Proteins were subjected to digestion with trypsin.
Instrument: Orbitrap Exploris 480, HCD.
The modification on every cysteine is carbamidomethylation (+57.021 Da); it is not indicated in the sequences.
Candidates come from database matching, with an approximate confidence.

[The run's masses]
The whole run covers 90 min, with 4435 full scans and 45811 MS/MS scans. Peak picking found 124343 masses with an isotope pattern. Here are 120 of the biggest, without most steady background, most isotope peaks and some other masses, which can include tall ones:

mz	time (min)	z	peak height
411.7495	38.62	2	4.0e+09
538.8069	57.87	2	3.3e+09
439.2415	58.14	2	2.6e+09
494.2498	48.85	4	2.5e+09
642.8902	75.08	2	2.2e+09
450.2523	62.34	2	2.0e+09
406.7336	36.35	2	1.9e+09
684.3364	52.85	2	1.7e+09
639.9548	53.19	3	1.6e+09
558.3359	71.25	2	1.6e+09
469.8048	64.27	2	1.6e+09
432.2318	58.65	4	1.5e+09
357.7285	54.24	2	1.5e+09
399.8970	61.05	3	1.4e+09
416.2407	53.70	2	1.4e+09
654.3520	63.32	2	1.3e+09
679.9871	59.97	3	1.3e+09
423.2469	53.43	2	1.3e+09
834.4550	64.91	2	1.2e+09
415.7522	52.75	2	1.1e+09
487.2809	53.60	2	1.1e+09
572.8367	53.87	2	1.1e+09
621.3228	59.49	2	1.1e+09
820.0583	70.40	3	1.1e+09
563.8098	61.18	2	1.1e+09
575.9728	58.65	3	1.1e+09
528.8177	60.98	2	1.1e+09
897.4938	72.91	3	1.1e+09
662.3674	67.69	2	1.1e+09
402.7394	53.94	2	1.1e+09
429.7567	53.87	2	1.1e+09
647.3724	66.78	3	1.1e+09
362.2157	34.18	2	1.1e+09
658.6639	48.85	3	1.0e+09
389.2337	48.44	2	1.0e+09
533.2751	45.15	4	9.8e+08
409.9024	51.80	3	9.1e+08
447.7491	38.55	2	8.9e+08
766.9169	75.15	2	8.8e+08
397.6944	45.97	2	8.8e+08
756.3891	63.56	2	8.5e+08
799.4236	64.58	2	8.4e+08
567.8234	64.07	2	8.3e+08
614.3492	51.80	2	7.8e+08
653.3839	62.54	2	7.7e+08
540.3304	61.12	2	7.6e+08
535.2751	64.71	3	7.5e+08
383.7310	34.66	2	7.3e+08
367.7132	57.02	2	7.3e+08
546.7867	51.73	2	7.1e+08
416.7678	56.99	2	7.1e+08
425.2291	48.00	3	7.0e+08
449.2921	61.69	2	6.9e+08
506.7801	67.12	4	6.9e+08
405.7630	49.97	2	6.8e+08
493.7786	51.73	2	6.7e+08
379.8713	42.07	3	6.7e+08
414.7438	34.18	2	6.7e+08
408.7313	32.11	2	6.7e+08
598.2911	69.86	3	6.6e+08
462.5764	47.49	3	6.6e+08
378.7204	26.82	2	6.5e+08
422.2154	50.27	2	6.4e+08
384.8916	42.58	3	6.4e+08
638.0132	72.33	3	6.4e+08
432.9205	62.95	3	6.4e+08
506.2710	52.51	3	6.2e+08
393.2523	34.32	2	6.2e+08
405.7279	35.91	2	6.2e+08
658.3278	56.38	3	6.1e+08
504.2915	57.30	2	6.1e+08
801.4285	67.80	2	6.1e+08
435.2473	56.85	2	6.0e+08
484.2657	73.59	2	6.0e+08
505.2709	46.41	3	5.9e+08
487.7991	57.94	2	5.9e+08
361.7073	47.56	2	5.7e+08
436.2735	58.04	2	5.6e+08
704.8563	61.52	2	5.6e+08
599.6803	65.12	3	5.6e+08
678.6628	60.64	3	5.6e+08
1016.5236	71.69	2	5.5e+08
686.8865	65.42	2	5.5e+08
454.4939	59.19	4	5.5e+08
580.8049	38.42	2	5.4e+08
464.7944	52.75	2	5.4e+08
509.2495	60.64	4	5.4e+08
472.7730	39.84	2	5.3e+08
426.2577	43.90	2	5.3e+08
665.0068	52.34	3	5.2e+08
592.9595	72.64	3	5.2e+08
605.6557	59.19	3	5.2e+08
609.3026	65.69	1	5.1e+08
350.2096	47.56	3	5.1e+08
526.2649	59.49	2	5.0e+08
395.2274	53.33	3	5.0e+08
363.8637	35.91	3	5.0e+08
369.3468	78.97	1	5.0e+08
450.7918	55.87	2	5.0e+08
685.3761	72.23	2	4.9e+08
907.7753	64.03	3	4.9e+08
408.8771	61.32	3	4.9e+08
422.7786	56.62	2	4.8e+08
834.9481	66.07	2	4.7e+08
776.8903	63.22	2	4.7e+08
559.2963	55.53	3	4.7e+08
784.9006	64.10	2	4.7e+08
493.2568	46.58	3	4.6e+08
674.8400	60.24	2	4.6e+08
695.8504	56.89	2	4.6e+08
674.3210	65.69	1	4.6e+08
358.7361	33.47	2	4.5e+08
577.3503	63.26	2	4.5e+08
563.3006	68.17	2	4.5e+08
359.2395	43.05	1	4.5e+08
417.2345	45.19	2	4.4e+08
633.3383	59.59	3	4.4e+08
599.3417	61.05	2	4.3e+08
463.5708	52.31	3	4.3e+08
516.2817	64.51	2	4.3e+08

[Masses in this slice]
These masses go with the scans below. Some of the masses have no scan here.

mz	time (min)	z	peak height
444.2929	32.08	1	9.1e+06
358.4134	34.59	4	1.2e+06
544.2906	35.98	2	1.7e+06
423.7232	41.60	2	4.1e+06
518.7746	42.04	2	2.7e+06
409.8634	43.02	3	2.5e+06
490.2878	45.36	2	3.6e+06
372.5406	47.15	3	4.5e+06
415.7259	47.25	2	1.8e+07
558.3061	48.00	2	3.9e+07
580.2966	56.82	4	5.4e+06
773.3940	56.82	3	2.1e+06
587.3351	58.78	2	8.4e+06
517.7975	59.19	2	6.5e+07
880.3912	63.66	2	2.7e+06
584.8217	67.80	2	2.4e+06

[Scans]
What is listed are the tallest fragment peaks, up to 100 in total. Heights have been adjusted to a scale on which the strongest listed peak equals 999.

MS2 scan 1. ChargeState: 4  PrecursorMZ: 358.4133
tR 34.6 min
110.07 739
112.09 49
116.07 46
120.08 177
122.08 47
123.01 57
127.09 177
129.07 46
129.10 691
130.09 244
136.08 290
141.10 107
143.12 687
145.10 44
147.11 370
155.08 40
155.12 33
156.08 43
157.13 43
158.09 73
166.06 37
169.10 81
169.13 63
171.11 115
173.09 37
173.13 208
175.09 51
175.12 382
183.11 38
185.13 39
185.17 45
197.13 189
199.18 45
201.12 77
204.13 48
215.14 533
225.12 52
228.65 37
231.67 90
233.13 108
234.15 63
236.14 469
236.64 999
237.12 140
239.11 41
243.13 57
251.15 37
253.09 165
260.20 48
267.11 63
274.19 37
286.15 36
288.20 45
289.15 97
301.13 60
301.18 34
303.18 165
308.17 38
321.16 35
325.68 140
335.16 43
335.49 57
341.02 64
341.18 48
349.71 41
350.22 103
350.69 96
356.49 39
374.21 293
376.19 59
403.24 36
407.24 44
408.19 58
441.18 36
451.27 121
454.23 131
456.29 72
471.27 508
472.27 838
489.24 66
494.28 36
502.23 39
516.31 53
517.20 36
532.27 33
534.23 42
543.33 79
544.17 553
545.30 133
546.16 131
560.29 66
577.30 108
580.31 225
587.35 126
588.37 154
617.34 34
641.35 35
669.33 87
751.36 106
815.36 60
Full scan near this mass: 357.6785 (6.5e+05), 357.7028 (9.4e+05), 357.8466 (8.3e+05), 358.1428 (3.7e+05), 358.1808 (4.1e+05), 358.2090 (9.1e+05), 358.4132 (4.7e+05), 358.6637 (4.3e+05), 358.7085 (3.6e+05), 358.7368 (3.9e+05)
Match: VTYHDPCHM(ox)VR - 0.90
Labelled peaks: immonium H = 110.07 | immonium R-NH3 = 112.09 | immonium Y = 136.08 | y1-NH3 = 158.09 | a2 = 173.13 | y1 = 175.12 | b2-H2O = 183.11 | b2 = 201.12 | y2 = 274.19 | y8^3+ = 356.49 | y6-CH4SO^2+ = 376.19 | y6^2+ = 408.19 | y4-CH4SO = 494.28 | y8-CH4SO^2+ = 502.23 | y8^2+ = 534.23 | y6-CH4SO = 751.36 | y6 = 815.36

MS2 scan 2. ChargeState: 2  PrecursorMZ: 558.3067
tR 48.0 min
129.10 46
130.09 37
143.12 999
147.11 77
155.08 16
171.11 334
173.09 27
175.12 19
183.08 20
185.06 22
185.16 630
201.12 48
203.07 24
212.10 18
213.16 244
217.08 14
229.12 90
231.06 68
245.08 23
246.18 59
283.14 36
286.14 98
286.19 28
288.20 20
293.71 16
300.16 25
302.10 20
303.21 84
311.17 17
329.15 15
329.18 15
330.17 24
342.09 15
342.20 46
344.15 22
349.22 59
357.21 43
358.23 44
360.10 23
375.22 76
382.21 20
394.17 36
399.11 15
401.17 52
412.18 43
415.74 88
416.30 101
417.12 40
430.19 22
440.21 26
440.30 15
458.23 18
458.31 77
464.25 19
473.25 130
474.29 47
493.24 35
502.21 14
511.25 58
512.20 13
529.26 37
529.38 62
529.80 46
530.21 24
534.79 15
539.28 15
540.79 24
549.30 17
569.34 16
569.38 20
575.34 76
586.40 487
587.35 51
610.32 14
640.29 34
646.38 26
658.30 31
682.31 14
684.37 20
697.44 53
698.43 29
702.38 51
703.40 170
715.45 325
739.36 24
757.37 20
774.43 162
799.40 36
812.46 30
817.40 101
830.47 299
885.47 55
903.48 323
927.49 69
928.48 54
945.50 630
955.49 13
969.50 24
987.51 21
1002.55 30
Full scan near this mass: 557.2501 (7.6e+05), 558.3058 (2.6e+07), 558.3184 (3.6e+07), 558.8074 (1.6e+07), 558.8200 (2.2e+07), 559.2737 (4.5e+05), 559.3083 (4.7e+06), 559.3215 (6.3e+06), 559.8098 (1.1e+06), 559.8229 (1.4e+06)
Match: GLDDEGLIRK - 0.99
Labelled peaks: y1-H2O = 129.10 | y1-NH3 = 130.09 | a2 = 143.12 | y1 = 147.11 | b2 = 171.11 | internal LD-CO = 201.12 | internal DD-CO = 203.07 | internal DE-CO = 217.08 | internal LD = 229.12 | internal DD = 231.06 | internal DE = 245.08 | b3 = 286.14 | y2-NH3 = 286.19 | y5^2+ = 293.71 | internal EGL = 300.16 | internal DEG = 302.10 | y2 = 303.21 | internal DDE-H2O = 342.09 | internal LDD = 344.15 | y6-H2O^2+ = 349.22 | y6^2+ = 358.23 | internal DDE = 360.10 | b4 = 401.17 | y7^2+ = 415.74 | y3 = 416.30 | internal DDEG = 417.12 | internal GLIR = 440.30 | y8-H2O^2+ = 464.25 | y8^2+ = 473.25 | a5 = 502.21 | b5-H2O = 512.20 | y4 = 529.38 | y9^2+ = 529.80 | b5 = 530.21 | precursor-H2O^2+ = 549.30 | y5-NH3 = 569.38 | y5 = 586.40 | b7-H2O = 682.31 | y6-H2O = 697.44 | y6 = 715.45 | y7-H2O = 812.46 | y7 = 830.47 | y8-H2O = 927.49 | y8-NH3 = 928.48 | y8 = 945.50 | b9 = 969.50

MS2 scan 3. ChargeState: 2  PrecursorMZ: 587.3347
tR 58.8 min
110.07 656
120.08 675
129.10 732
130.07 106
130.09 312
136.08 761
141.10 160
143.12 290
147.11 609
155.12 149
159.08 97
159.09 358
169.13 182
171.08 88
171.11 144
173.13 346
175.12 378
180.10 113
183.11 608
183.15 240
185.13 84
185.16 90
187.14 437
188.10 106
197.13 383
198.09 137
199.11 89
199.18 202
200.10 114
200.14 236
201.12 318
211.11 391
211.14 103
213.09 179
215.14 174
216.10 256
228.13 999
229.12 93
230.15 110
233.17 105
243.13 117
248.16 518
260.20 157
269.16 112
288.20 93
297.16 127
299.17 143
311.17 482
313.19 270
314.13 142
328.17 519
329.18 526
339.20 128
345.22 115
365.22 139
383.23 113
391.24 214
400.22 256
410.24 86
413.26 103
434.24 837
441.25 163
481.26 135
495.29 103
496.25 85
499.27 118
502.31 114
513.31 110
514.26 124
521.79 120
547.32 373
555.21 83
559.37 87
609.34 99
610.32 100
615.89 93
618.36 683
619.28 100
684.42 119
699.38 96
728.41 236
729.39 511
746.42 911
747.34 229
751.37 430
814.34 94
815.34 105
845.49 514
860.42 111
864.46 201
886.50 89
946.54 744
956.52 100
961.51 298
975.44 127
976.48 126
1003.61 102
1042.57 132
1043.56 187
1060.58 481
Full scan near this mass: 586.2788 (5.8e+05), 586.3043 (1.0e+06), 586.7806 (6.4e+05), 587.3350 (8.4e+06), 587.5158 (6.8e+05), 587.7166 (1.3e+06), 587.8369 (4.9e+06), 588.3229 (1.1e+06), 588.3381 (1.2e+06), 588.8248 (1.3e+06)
Match: INTVQALWTK - 0.99
Labelled peaks: y1-H2O = 129.10 | y1-NH3 = 130.09 | y1 = 147.11 | immonium W = 159.09 | internal TV-CO = 173.13 | internal TV-H2O = 183.11 | internal AL = 185.13 | internal NT-CO = 188.10 | internal NT-H2O = 198.09 | internal QA = 200.10 | a2 = 200.14 | internal TV = 201.12 | b2-NH3 = 211.11 | internal NT = 216.10 | b2 = 228.13 | y2-H2O = 230.15 | y2 = 248.16 | internal VQA = 299.17 | b3-H2O = 311.17 | internal QAL = 313.19 | b3 = 329.18 | internal TVQA = 400.22 | b4-H2O = 410.24 | y3 = 434.24 | internal QALW = 499.27 | y9-H2O^2+ = 521.79 | y4 = 547.32 | b6-H2O = 609.34 | b6-NH3 = 610.32 | y5 = 618.36 | y6-H2O = 728.41 | y6-NH3 = 729.39 | y6 = 746.42 | y7 = 845.49 | y8 = 946.54 | y9-H2O = 1042.57 | y9-NH3 = 1043.56 | y9 = 1060.58

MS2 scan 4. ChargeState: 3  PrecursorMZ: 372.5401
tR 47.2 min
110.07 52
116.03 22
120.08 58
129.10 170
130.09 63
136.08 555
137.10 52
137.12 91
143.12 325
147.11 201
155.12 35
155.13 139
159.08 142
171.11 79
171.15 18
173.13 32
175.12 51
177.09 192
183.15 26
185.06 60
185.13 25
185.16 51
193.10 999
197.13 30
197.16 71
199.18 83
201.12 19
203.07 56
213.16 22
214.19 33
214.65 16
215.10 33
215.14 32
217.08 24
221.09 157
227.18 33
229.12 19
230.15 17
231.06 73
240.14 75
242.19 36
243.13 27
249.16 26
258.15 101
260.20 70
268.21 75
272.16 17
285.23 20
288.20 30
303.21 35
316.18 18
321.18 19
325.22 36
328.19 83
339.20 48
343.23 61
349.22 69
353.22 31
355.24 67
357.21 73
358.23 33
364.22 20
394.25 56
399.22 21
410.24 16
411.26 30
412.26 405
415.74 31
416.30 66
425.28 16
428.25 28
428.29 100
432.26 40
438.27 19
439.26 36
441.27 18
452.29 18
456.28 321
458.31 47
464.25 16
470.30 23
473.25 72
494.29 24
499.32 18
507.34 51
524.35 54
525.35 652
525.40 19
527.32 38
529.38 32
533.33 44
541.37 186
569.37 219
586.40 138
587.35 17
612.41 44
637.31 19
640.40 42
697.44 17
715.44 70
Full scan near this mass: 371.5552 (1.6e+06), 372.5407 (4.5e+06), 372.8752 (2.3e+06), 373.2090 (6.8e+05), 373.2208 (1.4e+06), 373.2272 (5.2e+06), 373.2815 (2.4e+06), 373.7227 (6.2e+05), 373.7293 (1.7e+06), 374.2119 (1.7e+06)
The same neutral mass as scan 2, in a different charge state. The peaks in common include that scan's y2, y3, y4, y5, y6, y6^2+, y7^2+ and y8^2+.
Match: GLDDEGLIRK - 0.99
Labelled peaks: y1-H2O = 129.10 | y1-NH3 = 130.09 | a2 = 143.12 | y1 = 147.11 | b2 = 171.11 | a3 = 258.15 | y2 = 303.21 | y6-H2O^2+ = 349.22 | y6^2+ = 358.23 | y7^2+ = 415.74 | y3 = 416.30 | y8-H2O^2+ = 464.25 | y8^2+ = 473.25 | y4 = 529.38 | y5 = 586.40 | y6-H2O = 697.44 | y6 = 715.44

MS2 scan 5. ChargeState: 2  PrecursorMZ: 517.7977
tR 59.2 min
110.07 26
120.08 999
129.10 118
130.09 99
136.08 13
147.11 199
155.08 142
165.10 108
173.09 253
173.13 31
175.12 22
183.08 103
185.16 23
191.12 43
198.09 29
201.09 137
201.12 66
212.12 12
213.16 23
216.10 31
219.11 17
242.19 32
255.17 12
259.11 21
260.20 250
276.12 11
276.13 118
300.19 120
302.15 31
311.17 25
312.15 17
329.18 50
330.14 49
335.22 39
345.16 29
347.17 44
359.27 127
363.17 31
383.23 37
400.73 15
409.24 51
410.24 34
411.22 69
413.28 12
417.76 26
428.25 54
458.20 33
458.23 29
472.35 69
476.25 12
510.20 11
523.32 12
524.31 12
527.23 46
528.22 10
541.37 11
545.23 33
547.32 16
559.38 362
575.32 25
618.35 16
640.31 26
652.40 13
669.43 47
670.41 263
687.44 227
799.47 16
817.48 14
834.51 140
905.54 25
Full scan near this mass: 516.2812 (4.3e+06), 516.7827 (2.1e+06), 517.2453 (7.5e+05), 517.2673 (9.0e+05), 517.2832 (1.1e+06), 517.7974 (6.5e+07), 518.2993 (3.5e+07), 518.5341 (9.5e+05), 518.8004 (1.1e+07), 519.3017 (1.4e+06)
Match: EAFQSLVLK - 0.99
Labelled peaks: immonium F = 120.08 | y1-H2O = 129.10 | y1-NH3 = 130.09 | y1 = 147.11 | a2 = 173.09 | internal SL-CO = 173.13 | b2-H2O = 183.08 | internal LV-CO = 185.16 | internal AF-CO = 191.12 | internal QS-H2O = 198.09 | b2 = 201.09 | internal SL = 201.12 | internal LV = 213.16 | internal QS = 216.10 | internal AF = 219.11 | y2-H2O = 242.19 | y2 = 260.20 | internal FQ = 276.13 | internal SLV = 300.19 | internal QSL-H2O = 311.17 | internal QSL = 329.18 | b3-H2O = 330.14 | y6-H2O^2+ = 335.22 | internal FQS-H2O = 345.16 | internal AFQ = 347.17 | y3 = 359.27 | internal FQS = 363.17 | y7-NH3^2+ = 409.24 | internal SLVL = 413.28 | y7^2+ = 417.76 | internal QSLV = 428.25 | b4-H2O = 458.20 | y4 = 472.35 | internal FQSL = 476.25 | y5-H2O = 541.37 | b5-H2O = 545.23 | y5 = 559.38 | y6-H2O = 669.43 | y6-NH3 = 670.41 | y6 = 687.44 | y7-NH3 = 817.48 | y7 = 834.51 | y8 = 905.54

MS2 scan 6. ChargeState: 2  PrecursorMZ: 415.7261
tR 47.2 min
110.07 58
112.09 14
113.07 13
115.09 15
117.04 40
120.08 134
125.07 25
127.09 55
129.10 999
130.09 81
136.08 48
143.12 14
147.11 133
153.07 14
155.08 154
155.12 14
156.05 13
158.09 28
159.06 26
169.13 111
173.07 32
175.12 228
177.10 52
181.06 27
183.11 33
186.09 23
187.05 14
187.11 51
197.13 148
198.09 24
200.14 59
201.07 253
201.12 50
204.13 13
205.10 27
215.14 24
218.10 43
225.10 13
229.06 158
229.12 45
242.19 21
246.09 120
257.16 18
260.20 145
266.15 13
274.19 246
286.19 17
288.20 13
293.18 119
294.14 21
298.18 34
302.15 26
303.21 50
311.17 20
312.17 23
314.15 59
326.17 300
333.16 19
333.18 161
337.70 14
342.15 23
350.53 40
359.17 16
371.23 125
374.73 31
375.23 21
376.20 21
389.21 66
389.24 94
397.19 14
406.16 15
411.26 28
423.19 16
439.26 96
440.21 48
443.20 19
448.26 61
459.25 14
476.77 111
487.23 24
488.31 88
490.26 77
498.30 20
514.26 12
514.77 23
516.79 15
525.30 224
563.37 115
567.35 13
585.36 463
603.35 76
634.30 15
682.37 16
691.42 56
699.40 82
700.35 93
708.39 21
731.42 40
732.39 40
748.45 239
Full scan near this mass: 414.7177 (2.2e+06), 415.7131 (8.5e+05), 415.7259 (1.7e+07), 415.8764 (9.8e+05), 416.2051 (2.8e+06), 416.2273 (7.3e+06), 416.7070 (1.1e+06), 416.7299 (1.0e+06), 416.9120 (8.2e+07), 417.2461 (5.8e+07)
Match: MNPVELK - 0.99
Labelled peaks: y1-H2O = 129.10 | y1-NH3 = 130.09 | y1 = 147.11 | a2 = 218.10 | b2-NH3 = 229.06 | y2-H2O = 242.19 | b2 = 246.09 | y2 = 260.20 | y5^2+ = 293.18 | internal NPV = 311.17 | internal PVE = 326.17 | y3-H2O = 371.23 | y3 = 389.24 | internal PVEL = 439.26 | internal NPVE = 440.21 | y4 = 488.31 | y5-H2O = 567.35 | y5 = 585.36 | y6 = 699.40

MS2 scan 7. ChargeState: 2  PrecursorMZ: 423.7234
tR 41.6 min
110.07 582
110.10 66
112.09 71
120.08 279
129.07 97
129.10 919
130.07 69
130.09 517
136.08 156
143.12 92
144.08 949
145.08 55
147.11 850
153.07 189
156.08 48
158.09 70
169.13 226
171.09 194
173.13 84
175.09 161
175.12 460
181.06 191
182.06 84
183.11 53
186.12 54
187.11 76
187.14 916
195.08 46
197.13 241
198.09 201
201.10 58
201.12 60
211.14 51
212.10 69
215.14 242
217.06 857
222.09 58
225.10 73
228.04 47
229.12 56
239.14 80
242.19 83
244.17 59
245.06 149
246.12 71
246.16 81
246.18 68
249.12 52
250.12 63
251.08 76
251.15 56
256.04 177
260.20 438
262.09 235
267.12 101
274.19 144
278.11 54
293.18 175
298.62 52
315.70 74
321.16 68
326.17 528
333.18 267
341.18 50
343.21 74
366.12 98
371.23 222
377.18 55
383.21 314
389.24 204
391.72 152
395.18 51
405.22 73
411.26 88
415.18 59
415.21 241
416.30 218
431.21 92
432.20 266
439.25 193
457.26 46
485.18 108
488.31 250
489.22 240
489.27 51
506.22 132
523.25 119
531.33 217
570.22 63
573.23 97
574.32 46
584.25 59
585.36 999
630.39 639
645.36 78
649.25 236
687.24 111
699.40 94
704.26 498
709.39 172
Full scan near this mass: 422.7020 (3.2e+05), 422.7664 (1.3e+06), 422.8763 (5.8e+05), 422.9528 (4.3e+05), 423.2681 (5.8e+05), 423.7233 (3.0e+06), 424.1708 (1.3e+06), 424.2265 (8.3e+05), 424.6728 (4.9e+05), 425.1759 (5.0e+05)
Relative to scan 6, the neutral mass is about 15.99 Da heavier. Recurring here: that scan's y1, y2, y3, y4, y5, y5^2+ and y6. Shifted by that mass: that scan's b2 to 262.09.
Match: M(ox)NPVELK - 0.99
Labelled peaks: y1-H2O = 129.10 | y1-NH3 = 130.09 | y1 = 147.11 | b2-CH4SO = 198.09 | y2-H2O = 242.19 | b2-NH3 = 245.06 | y2 = 260.20 | b2 = 262.09 | y5^2+ = 293.18 | internal PVE = 326.17 | y3-H2O = 371.23 | y3 = 389.24 | precursor-CH4SO^2+ = 391.72 | precursor-NH3^2+ = 415.21 | internal PVEL = 439.25 | y4 = 488.31 | b5-CH4SO = 523.25 | b5-NH3 = 570.22 | y5 = 585.36 | y6 = 699.40

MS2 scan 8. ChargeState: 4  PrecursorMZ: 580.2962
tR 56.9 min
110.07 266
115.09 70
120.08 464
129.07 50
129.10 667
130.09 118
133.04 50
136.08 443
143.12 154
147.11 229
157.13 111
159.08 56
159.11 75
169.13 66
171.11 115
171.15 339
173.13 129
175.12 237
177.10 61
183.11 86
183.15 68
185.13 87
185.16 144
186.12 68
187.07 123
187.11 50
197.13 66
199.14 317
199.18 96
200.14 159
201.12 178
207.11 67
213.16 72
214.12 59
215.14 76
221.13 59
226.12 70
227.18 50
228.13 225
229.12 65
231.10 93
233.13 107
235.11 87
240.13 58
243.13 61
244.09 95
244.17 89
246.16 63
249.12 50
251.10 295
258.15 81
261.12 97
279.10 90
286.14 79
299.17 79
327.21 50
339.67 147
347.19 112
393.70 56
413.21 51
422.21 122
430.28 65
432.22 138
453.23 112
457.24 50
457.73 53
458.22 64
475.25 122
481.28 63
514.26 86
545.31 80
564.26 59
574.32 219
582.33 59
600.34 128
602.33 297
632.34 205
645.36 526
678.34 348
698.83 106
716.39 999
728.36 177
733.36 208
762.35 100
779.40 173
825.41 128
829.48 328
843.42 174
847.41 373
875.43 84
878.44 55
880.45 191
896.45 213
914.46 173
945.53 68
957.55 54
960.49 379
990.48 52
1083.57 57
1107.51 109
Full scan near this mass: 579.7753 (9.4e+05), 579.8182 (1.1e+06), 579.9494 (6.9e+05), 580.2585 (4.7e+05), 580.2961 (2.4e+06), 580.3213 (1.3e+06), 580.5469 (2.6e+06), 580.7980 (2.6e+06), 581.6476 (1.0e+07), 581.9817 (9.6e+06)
Match: KQQEVDIELKPTCAPQFMR - 0.90
Labelled peaks: b2-H2O^2+ = 120.08 | immonium C(cam) = 133.04 | y1 = 175.12 | b2-NH3 = 240.13 | b4-NH3^2+ = 249.12 | y5^2+ = 339.67 | y3 = 453.23 | b4 = 514.26 | y4-NH3 = 564.26 | y5 = 678.34 | b6 = 728.36 | b9 = 1083.57 | y9 = 1107.51
Apparently also in the isolation window: VVINMGIGEAR [z=2] - b2 = 199.14 | y2 = 246.16 | y4 = 432.22 | y5 = 545.31 | y6 = 602.33 | y7 = 733.36 | y8 = 847.41 | y9 = 960.49

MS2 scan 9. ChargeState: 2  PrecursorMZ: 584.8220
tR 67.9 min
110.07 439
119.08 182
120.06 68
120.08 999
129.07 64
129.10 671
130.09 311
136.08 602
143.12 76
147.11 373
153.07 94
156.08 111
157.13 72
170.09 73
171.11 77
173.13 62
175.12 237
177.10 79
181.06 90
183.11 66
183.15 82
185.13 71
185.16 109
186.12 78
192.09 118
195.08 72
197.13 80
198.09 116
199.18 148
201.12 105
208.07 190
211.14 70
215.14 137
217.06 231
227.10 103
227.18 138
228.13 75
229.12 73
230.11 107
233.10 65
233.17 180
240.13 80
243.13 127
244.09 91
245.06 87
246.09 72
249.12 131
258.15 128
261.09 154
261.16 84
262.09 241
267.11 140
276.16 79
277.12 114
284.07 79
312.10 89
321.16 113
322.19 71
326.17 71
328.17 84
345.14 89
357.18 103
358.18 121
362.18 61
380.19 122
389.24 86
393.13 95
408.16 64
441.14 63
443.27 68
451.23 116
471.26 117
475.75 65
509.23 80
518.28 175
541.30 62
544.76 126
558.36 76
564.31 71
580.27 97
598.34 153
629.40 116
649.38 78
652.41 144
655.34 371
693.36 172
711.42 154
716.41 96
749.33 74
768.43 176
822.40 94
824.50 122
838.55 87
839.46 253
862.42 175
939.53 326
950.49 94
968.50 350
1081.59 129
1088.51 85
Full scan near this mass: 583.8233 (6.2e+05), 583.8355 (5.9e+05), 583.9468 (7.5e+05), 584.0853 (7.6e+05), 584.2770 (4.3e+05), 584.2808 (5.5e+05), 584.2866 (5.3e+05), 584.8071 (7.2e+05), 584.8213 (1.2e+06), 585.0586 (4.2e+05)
Match: TQDLLFYIR - 0.95
Labelled peaks: immonium F = 120.08 | immonium Y = 136.08 | y1 = 175.12 | b2 = 230.11 | b3 = 345.14 | y4 = 598.34 | y5 = 711.42 | y6 = 824.50 | y7 = 939.53
Apparently also in the isolation window: M(ox)NMEFIEAIHELEK [z=3] - y1 = 147.11 | b2 = 262.09 | y2 = 276.16 | y3 = 389.24 | b3 = 393.13 | y4 = 518.28 | y5 = 655.34 | y6 = 768.43 | y7 = 839.46 | y8 = 968.50 | y9 = 1081.59

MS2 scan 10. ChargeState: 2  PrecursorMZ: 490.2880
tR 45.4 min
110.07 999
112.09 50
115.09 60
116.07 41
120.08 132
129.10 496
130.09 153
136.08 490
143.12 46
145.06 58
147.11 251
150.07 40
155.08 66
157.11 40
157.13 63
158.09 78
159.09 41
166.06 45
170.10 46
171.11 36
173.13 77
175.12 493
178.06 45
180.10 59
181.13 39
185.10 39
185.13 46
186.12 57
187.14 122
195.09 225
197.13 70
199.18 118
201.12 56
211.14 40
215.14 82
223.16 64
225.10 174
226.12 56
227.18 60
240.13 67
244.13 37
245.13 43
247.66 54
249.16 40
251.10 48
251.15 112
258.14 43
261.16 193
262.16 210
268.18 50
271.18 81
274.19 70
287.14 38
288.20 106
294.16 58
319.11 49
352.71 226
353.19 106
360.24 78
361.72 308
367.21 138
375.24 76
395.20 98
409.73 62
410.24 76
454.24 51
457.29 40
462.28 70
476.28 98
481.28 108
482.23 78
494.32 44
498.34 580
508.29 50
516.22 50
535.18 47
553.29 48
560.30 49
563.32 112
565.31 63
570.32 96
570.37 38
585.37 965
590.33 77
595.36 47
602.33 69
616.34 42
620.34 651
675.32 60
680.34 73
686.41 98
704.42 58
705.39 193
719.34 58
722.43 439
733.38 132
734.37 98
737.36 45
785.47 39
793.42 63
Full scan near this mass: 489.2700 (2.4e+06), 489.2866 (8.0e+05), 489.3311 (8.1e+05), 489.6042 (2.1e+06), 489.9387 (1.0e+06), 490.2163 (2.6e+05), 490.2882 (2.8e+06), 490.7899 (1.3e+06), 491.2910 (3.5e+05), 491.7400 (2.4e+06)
Match: GSLHSPILR - 0.99
Labelled peaks: immonium H = 110.07 | immonium R-NH3 = 112.09 | b2 = 145.06 | y1-H2O = 157.11 | y1-NH3 = 158.09 | y1 = 175.12 | b3-H2O = 240.13 | b3 = 258.14 | y2-NH3 = 271.18 | y2 = 288.20 | y6-H2O^2+ = 352.71 | y6^2+ = 361.72 | a4 = 367.21 | b4 = 395.20 | a5 = 454.24 | precursor-H2O^2+ = 481.28 | b5 = 482.23 | y4 = 498.34 | y5 = 585.37 | y6-H2O = 704.42 | y6 = 722.43

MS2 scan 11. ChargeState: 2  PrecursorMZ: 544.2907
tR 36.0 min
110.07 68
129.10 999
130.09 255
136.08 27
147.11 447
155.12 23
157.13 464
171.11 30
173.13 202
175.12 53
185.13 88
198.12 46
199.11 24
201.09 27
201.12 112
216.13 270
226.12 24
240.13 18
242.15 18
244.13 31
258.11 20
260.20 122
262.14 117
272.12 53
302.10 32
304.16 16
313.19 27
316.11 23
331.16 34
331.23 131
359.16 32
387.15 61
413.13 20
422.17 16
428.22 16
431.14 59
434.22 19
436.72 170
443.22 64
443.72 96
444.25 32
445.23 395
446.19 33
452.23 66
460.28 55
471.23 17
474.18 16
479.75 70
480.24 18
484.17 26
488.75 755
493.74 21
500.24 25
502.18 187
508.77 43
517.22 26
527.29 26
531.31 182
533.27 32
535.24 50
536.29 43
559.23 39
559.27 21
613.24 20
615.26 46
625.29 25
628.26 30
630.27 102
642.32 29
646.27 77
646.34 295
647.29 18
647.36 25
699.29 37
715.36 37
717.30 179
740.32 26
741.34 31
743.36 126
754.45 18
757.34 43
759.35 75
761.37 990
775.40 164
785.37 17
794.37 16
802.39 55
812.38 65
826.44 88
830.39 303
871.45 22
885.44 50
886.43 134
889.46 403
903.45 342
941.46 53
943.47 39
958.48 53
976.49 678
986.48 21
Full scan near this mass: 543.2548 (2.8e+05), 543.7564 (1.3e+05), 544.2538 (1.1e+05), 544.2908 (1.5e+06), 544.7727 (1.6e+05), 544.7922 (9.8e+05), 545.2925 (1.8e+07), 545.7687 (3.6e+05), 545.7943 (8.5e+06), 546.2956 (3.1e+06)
Match: AIQELRDDK - 0.99
Labelled peaks: y1-H2O = 129.10 | y1-NH3 = 130.09 | y1 = 147.11 | a2 = 157.13 | b2 = 185.13 | y2-H2O = 244.13 | y2 = 262.14 | b3 = 313.19 | y7-H2O^2+ = 443.22 | y7-NH3^2+ = 443.72 | y7^2+ = 452.23 | b8^2+ = 471.23 | y8^2+ = 508.77 | internal QELR = 527.29 | y4 = 533.27 | y6 = 775.40 | b7 = 826.44 | y7-H2O = 885.44 | y7-NH3 = 886.43 | y7 = 903.45 | b8 = 941.46

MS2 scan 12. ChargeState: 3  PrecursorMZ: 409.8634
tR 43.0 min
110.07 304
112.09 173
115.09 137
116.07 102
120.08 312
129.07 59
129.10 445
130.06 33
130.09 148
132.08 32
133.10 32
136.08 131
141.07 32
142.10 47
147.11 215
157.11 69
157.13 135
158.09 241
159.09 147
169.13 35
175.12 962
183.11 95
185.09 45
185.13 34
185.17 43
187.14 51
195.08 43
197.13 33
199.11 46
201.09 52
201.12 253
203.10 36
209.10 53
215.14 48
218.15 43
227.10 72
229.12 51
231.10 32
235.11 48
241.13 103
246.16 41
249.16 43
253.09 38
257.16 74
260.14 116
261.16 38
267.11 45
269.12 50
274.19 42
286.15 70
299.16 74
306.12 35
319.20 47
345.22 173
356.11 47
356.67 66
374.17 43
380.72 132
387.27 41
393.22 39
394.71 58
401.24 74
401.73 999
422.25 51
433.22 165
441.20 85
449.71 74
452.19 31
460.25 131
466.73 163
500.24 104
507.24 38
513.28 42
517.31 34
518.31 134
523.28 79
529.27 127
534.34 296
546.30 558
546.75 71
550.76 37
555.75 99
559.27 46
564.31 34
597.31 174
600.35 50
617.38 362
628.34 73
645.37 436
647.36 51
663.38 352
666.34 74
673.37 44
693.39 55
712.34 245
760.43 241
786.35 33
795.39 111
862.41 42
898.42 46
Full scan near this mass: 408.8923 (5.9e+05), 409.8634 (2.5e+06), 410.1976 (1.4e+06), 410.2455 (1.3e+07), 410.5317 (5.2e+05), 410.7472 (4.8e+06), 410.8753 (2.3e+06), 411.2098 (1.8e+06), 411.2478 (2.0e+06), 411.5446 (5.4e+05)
Match: VETWN(deam)HDVAR - 0.99
Labelled peaks: immonium H = 110.07 | immonium R-NH3 = 112.09 | y1-H2O = 157.11 | y1-NH3 = 158.09 | immonium W = 159.09 | y1 = 175.12 | a2 = 201.12 | b2 = 229.12 | y2 = 246.16 | y5^2+ = 299.16 | y3 = 345.22 | y6^2+ = 356.67 | y7-NH3^2+ = 441.20 | y7^2+ = 449.71 | y4 = 460.25 | y8^2+ = 500.24 | y9-H2O^2+ = 555.75 | y5 = 597.31 | y6 = 712.34 | y7 = 898.42

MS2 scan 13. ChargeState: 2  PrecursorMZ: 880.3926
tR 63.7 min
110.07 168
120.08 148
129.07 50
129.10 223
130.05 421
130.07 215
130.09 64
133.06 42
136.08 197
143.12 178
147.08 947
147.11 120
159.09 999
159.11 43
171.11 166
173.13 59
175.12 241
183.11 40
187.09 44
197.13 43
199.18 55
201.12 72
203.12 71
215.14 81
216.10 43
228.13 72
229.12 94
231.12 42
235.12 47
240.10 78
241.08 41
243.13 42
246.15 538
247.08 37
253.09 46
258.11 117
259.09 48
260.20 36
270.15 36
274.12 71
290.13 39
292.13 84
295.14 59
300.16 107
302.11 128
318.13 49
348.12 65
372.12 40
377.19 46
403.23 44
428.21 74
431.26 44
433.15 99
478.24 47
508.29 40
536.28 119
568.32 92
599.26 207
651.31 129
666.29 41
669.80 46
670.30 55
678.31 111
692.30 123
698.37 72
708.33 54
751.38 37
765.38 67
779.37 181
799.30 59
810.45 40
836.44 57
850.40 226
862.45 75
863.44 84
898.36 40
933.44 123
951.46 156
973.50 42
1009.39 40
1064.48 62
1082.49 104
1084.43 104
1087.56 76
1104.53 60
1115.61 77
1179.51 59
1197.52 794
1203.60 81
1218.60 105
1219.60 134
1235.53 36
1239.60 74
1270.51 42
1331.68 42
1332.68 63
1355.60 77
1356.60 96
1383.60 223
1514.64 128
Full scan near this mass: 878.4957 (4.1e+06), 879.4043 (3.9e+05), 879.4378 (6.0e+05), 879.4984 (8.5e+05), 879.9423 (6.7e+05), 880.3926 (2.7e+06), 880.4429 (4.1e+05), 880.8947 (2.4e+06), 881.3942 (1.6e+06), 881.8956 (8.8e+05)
Match: IGEVHDGAATMDWMVQ - 0.99
Labelled peaks: immonium H = 110.07 | y1-H2O = 129.07 | y1-NH3 = 130.05 | a2 = 143.12 | y1 = 147.08 | immonium W = 159.09 | b2 = 171.11 | internal MV-CO = 203.12 | y2-H2O = 228.13 | y2-NH3 = 229.12 | internal MV = 231.12 | y2 = 246.15 | internal MD = 247.08 | internal HD = 253.09 | internal DW-CO = 274.12 | internal WM-CO = 290.13 | b3 = 300.16 | internal DW = 302.11 | internal WM = 318.13 | internal TMD = 348.12 | y3 = 377.19 | internal MDW = 433.15 | a5 = 508.29 | b5 = 536.28 | b12^2+ = 599.26 | b6 = 651.31 | b13^2+ = 692.30 | b7 = 708.33 | a8 = 751.38 | b8 = 779.37 | b9 = 850.40 | b10-H2O = 933.44 | b10 = 951.46 | b11-H2O = 1064.48 | b11 = 1082.49 | b12-H2O = 1179.51 | b12 = 1197.52 | a13 = 1355.60 | a13 13C = 1356.60 | b13 = 1383.60 | b14 = 1514.64

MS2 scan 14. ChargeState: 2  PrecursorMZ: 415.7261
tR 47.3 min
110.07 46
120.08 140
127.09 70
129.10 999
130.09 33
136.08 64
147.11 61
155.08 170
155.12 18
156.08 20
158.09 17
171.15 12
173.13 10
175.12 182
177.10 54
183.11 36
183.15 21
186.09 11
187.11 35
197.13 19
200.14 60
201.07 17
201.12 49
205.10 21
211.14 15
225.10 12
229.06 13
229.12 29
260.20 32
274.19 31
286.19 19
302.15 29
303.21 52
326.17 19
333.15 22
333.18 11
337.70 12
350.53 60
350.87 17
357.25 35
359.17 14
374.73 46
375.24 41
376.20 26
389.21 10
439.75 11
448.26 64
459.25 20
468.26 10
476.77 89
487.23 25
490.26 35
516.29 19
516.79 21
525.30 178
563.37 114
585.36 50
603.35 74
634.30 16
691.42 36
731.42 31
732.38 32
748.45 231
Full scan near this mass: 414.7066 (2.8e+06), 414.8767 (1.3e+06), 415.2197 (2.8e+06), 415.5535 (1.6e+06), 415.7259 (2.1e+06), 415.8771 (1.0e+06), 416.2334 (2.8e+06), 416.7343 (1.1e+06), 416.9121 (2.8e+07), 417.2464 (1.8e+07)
The same precursor as scan 6 and at about the same time. Shared peaks include that scan's y1, y2 and y5.
Match: MNPVELK - 0.90
Labelled peaks: y1-H2O = 129.10 | y1-NH3 = 130.09 | y1 = 147.11 | b2-NH3 = 229.06 | y2 = 260.20 | y5 = 585.36

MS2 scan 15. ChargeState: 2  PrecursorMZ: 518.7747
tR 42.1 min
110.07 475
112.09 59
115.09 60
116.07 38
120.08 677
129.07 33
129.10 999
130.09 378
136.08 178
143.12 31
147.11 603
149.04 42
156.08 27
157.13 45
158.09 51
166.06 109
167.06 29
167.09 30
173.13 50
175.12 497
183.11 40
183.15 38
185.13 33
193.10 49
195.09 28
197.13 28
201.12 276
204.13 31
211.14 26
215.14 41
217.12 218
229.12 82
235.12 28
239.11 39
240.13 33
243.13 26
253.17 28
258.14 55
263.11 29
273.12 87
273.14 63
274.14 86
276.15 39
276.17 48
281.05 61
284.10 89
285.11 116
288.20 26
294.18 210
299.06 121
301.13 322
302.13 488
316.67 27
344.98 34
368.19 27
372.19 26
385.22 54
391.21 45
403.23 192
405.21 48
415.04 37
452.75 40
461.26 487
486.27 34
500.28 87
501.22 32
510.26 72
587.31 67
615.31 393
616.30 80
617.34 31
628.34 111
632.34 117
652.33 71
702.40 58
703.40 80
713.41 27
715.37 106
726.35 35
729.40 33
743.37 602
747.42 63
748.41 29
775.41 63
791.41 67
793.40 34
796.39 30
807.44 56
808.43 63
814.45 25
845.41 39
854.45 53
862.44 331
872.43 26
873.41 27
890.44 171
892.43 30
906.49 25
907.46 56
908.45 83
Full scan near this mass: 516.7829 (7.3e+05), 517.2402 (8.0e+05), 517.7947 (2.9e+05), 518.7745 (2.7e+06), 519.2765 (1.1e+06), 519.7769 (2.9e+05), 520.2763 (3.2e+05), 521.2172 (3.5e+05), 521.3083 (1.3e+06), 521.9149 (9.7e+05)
Match: DLRTEQFK - 0.99
Labelled peaks: immonium R-NH3 = 112.09 | immonium F = 120.08 | y1-H2O = 129.10 | y1-NH3 = 130.09 | y1 = 147.11 | a2 = 201.12 | b2 = 229.12 | y2-H2O = 276.17 | y2 = 294.18 | b3-NH3 = 368.19 | b6^2+ = 372.19 | b3 = 385.22 | y3-NH3 = 405.21 | y7-NH3^2+ = 452.75 | y7^2+ = 461.26 | b4 = 486.27 | internal LRTE = 500.28 | precursor-NH3^2+ = 510.26 | a5 = 587.31 | b5 = 615.31 | y5 = 652.33 | a6 = 715.37 | b6-NH3 = 726.35 | b6 = 743.37 | y6-NH3 = 791.41 | y6 = 808.43 | a7 = 862.44 | b7-NH3 = 873.41 | b7 = 890.44

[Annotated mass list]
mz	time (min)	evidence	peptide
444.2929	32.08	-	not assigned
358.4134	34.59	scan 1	VTYHDPCHM(ox)VR
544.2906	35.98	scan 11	AIQELRDDK
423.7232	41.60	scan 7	M(ox)NPVELK
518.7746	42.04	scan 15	DLRTEQFK
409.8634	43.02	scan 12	VETWN(deam)HDVAR
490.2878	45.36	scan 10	GSLHSPILR
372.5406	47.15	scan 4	GLDDEGLIRK
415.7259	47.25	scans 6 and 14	MNPVELK
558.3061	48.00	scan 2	GLDDEGLIRK
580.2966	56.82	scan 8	KQQEVDIELKPTCAPQFMR
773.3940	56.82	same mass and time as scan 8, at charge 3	KQQEVDIELKPTCAPQFMR
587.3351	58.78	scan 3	INTVQALWTK
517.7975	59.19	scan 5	EAFQSLVLK
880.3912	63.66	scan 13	IGEVHDGAATMDWMVQ
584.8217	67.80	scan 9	TQDLLFYIR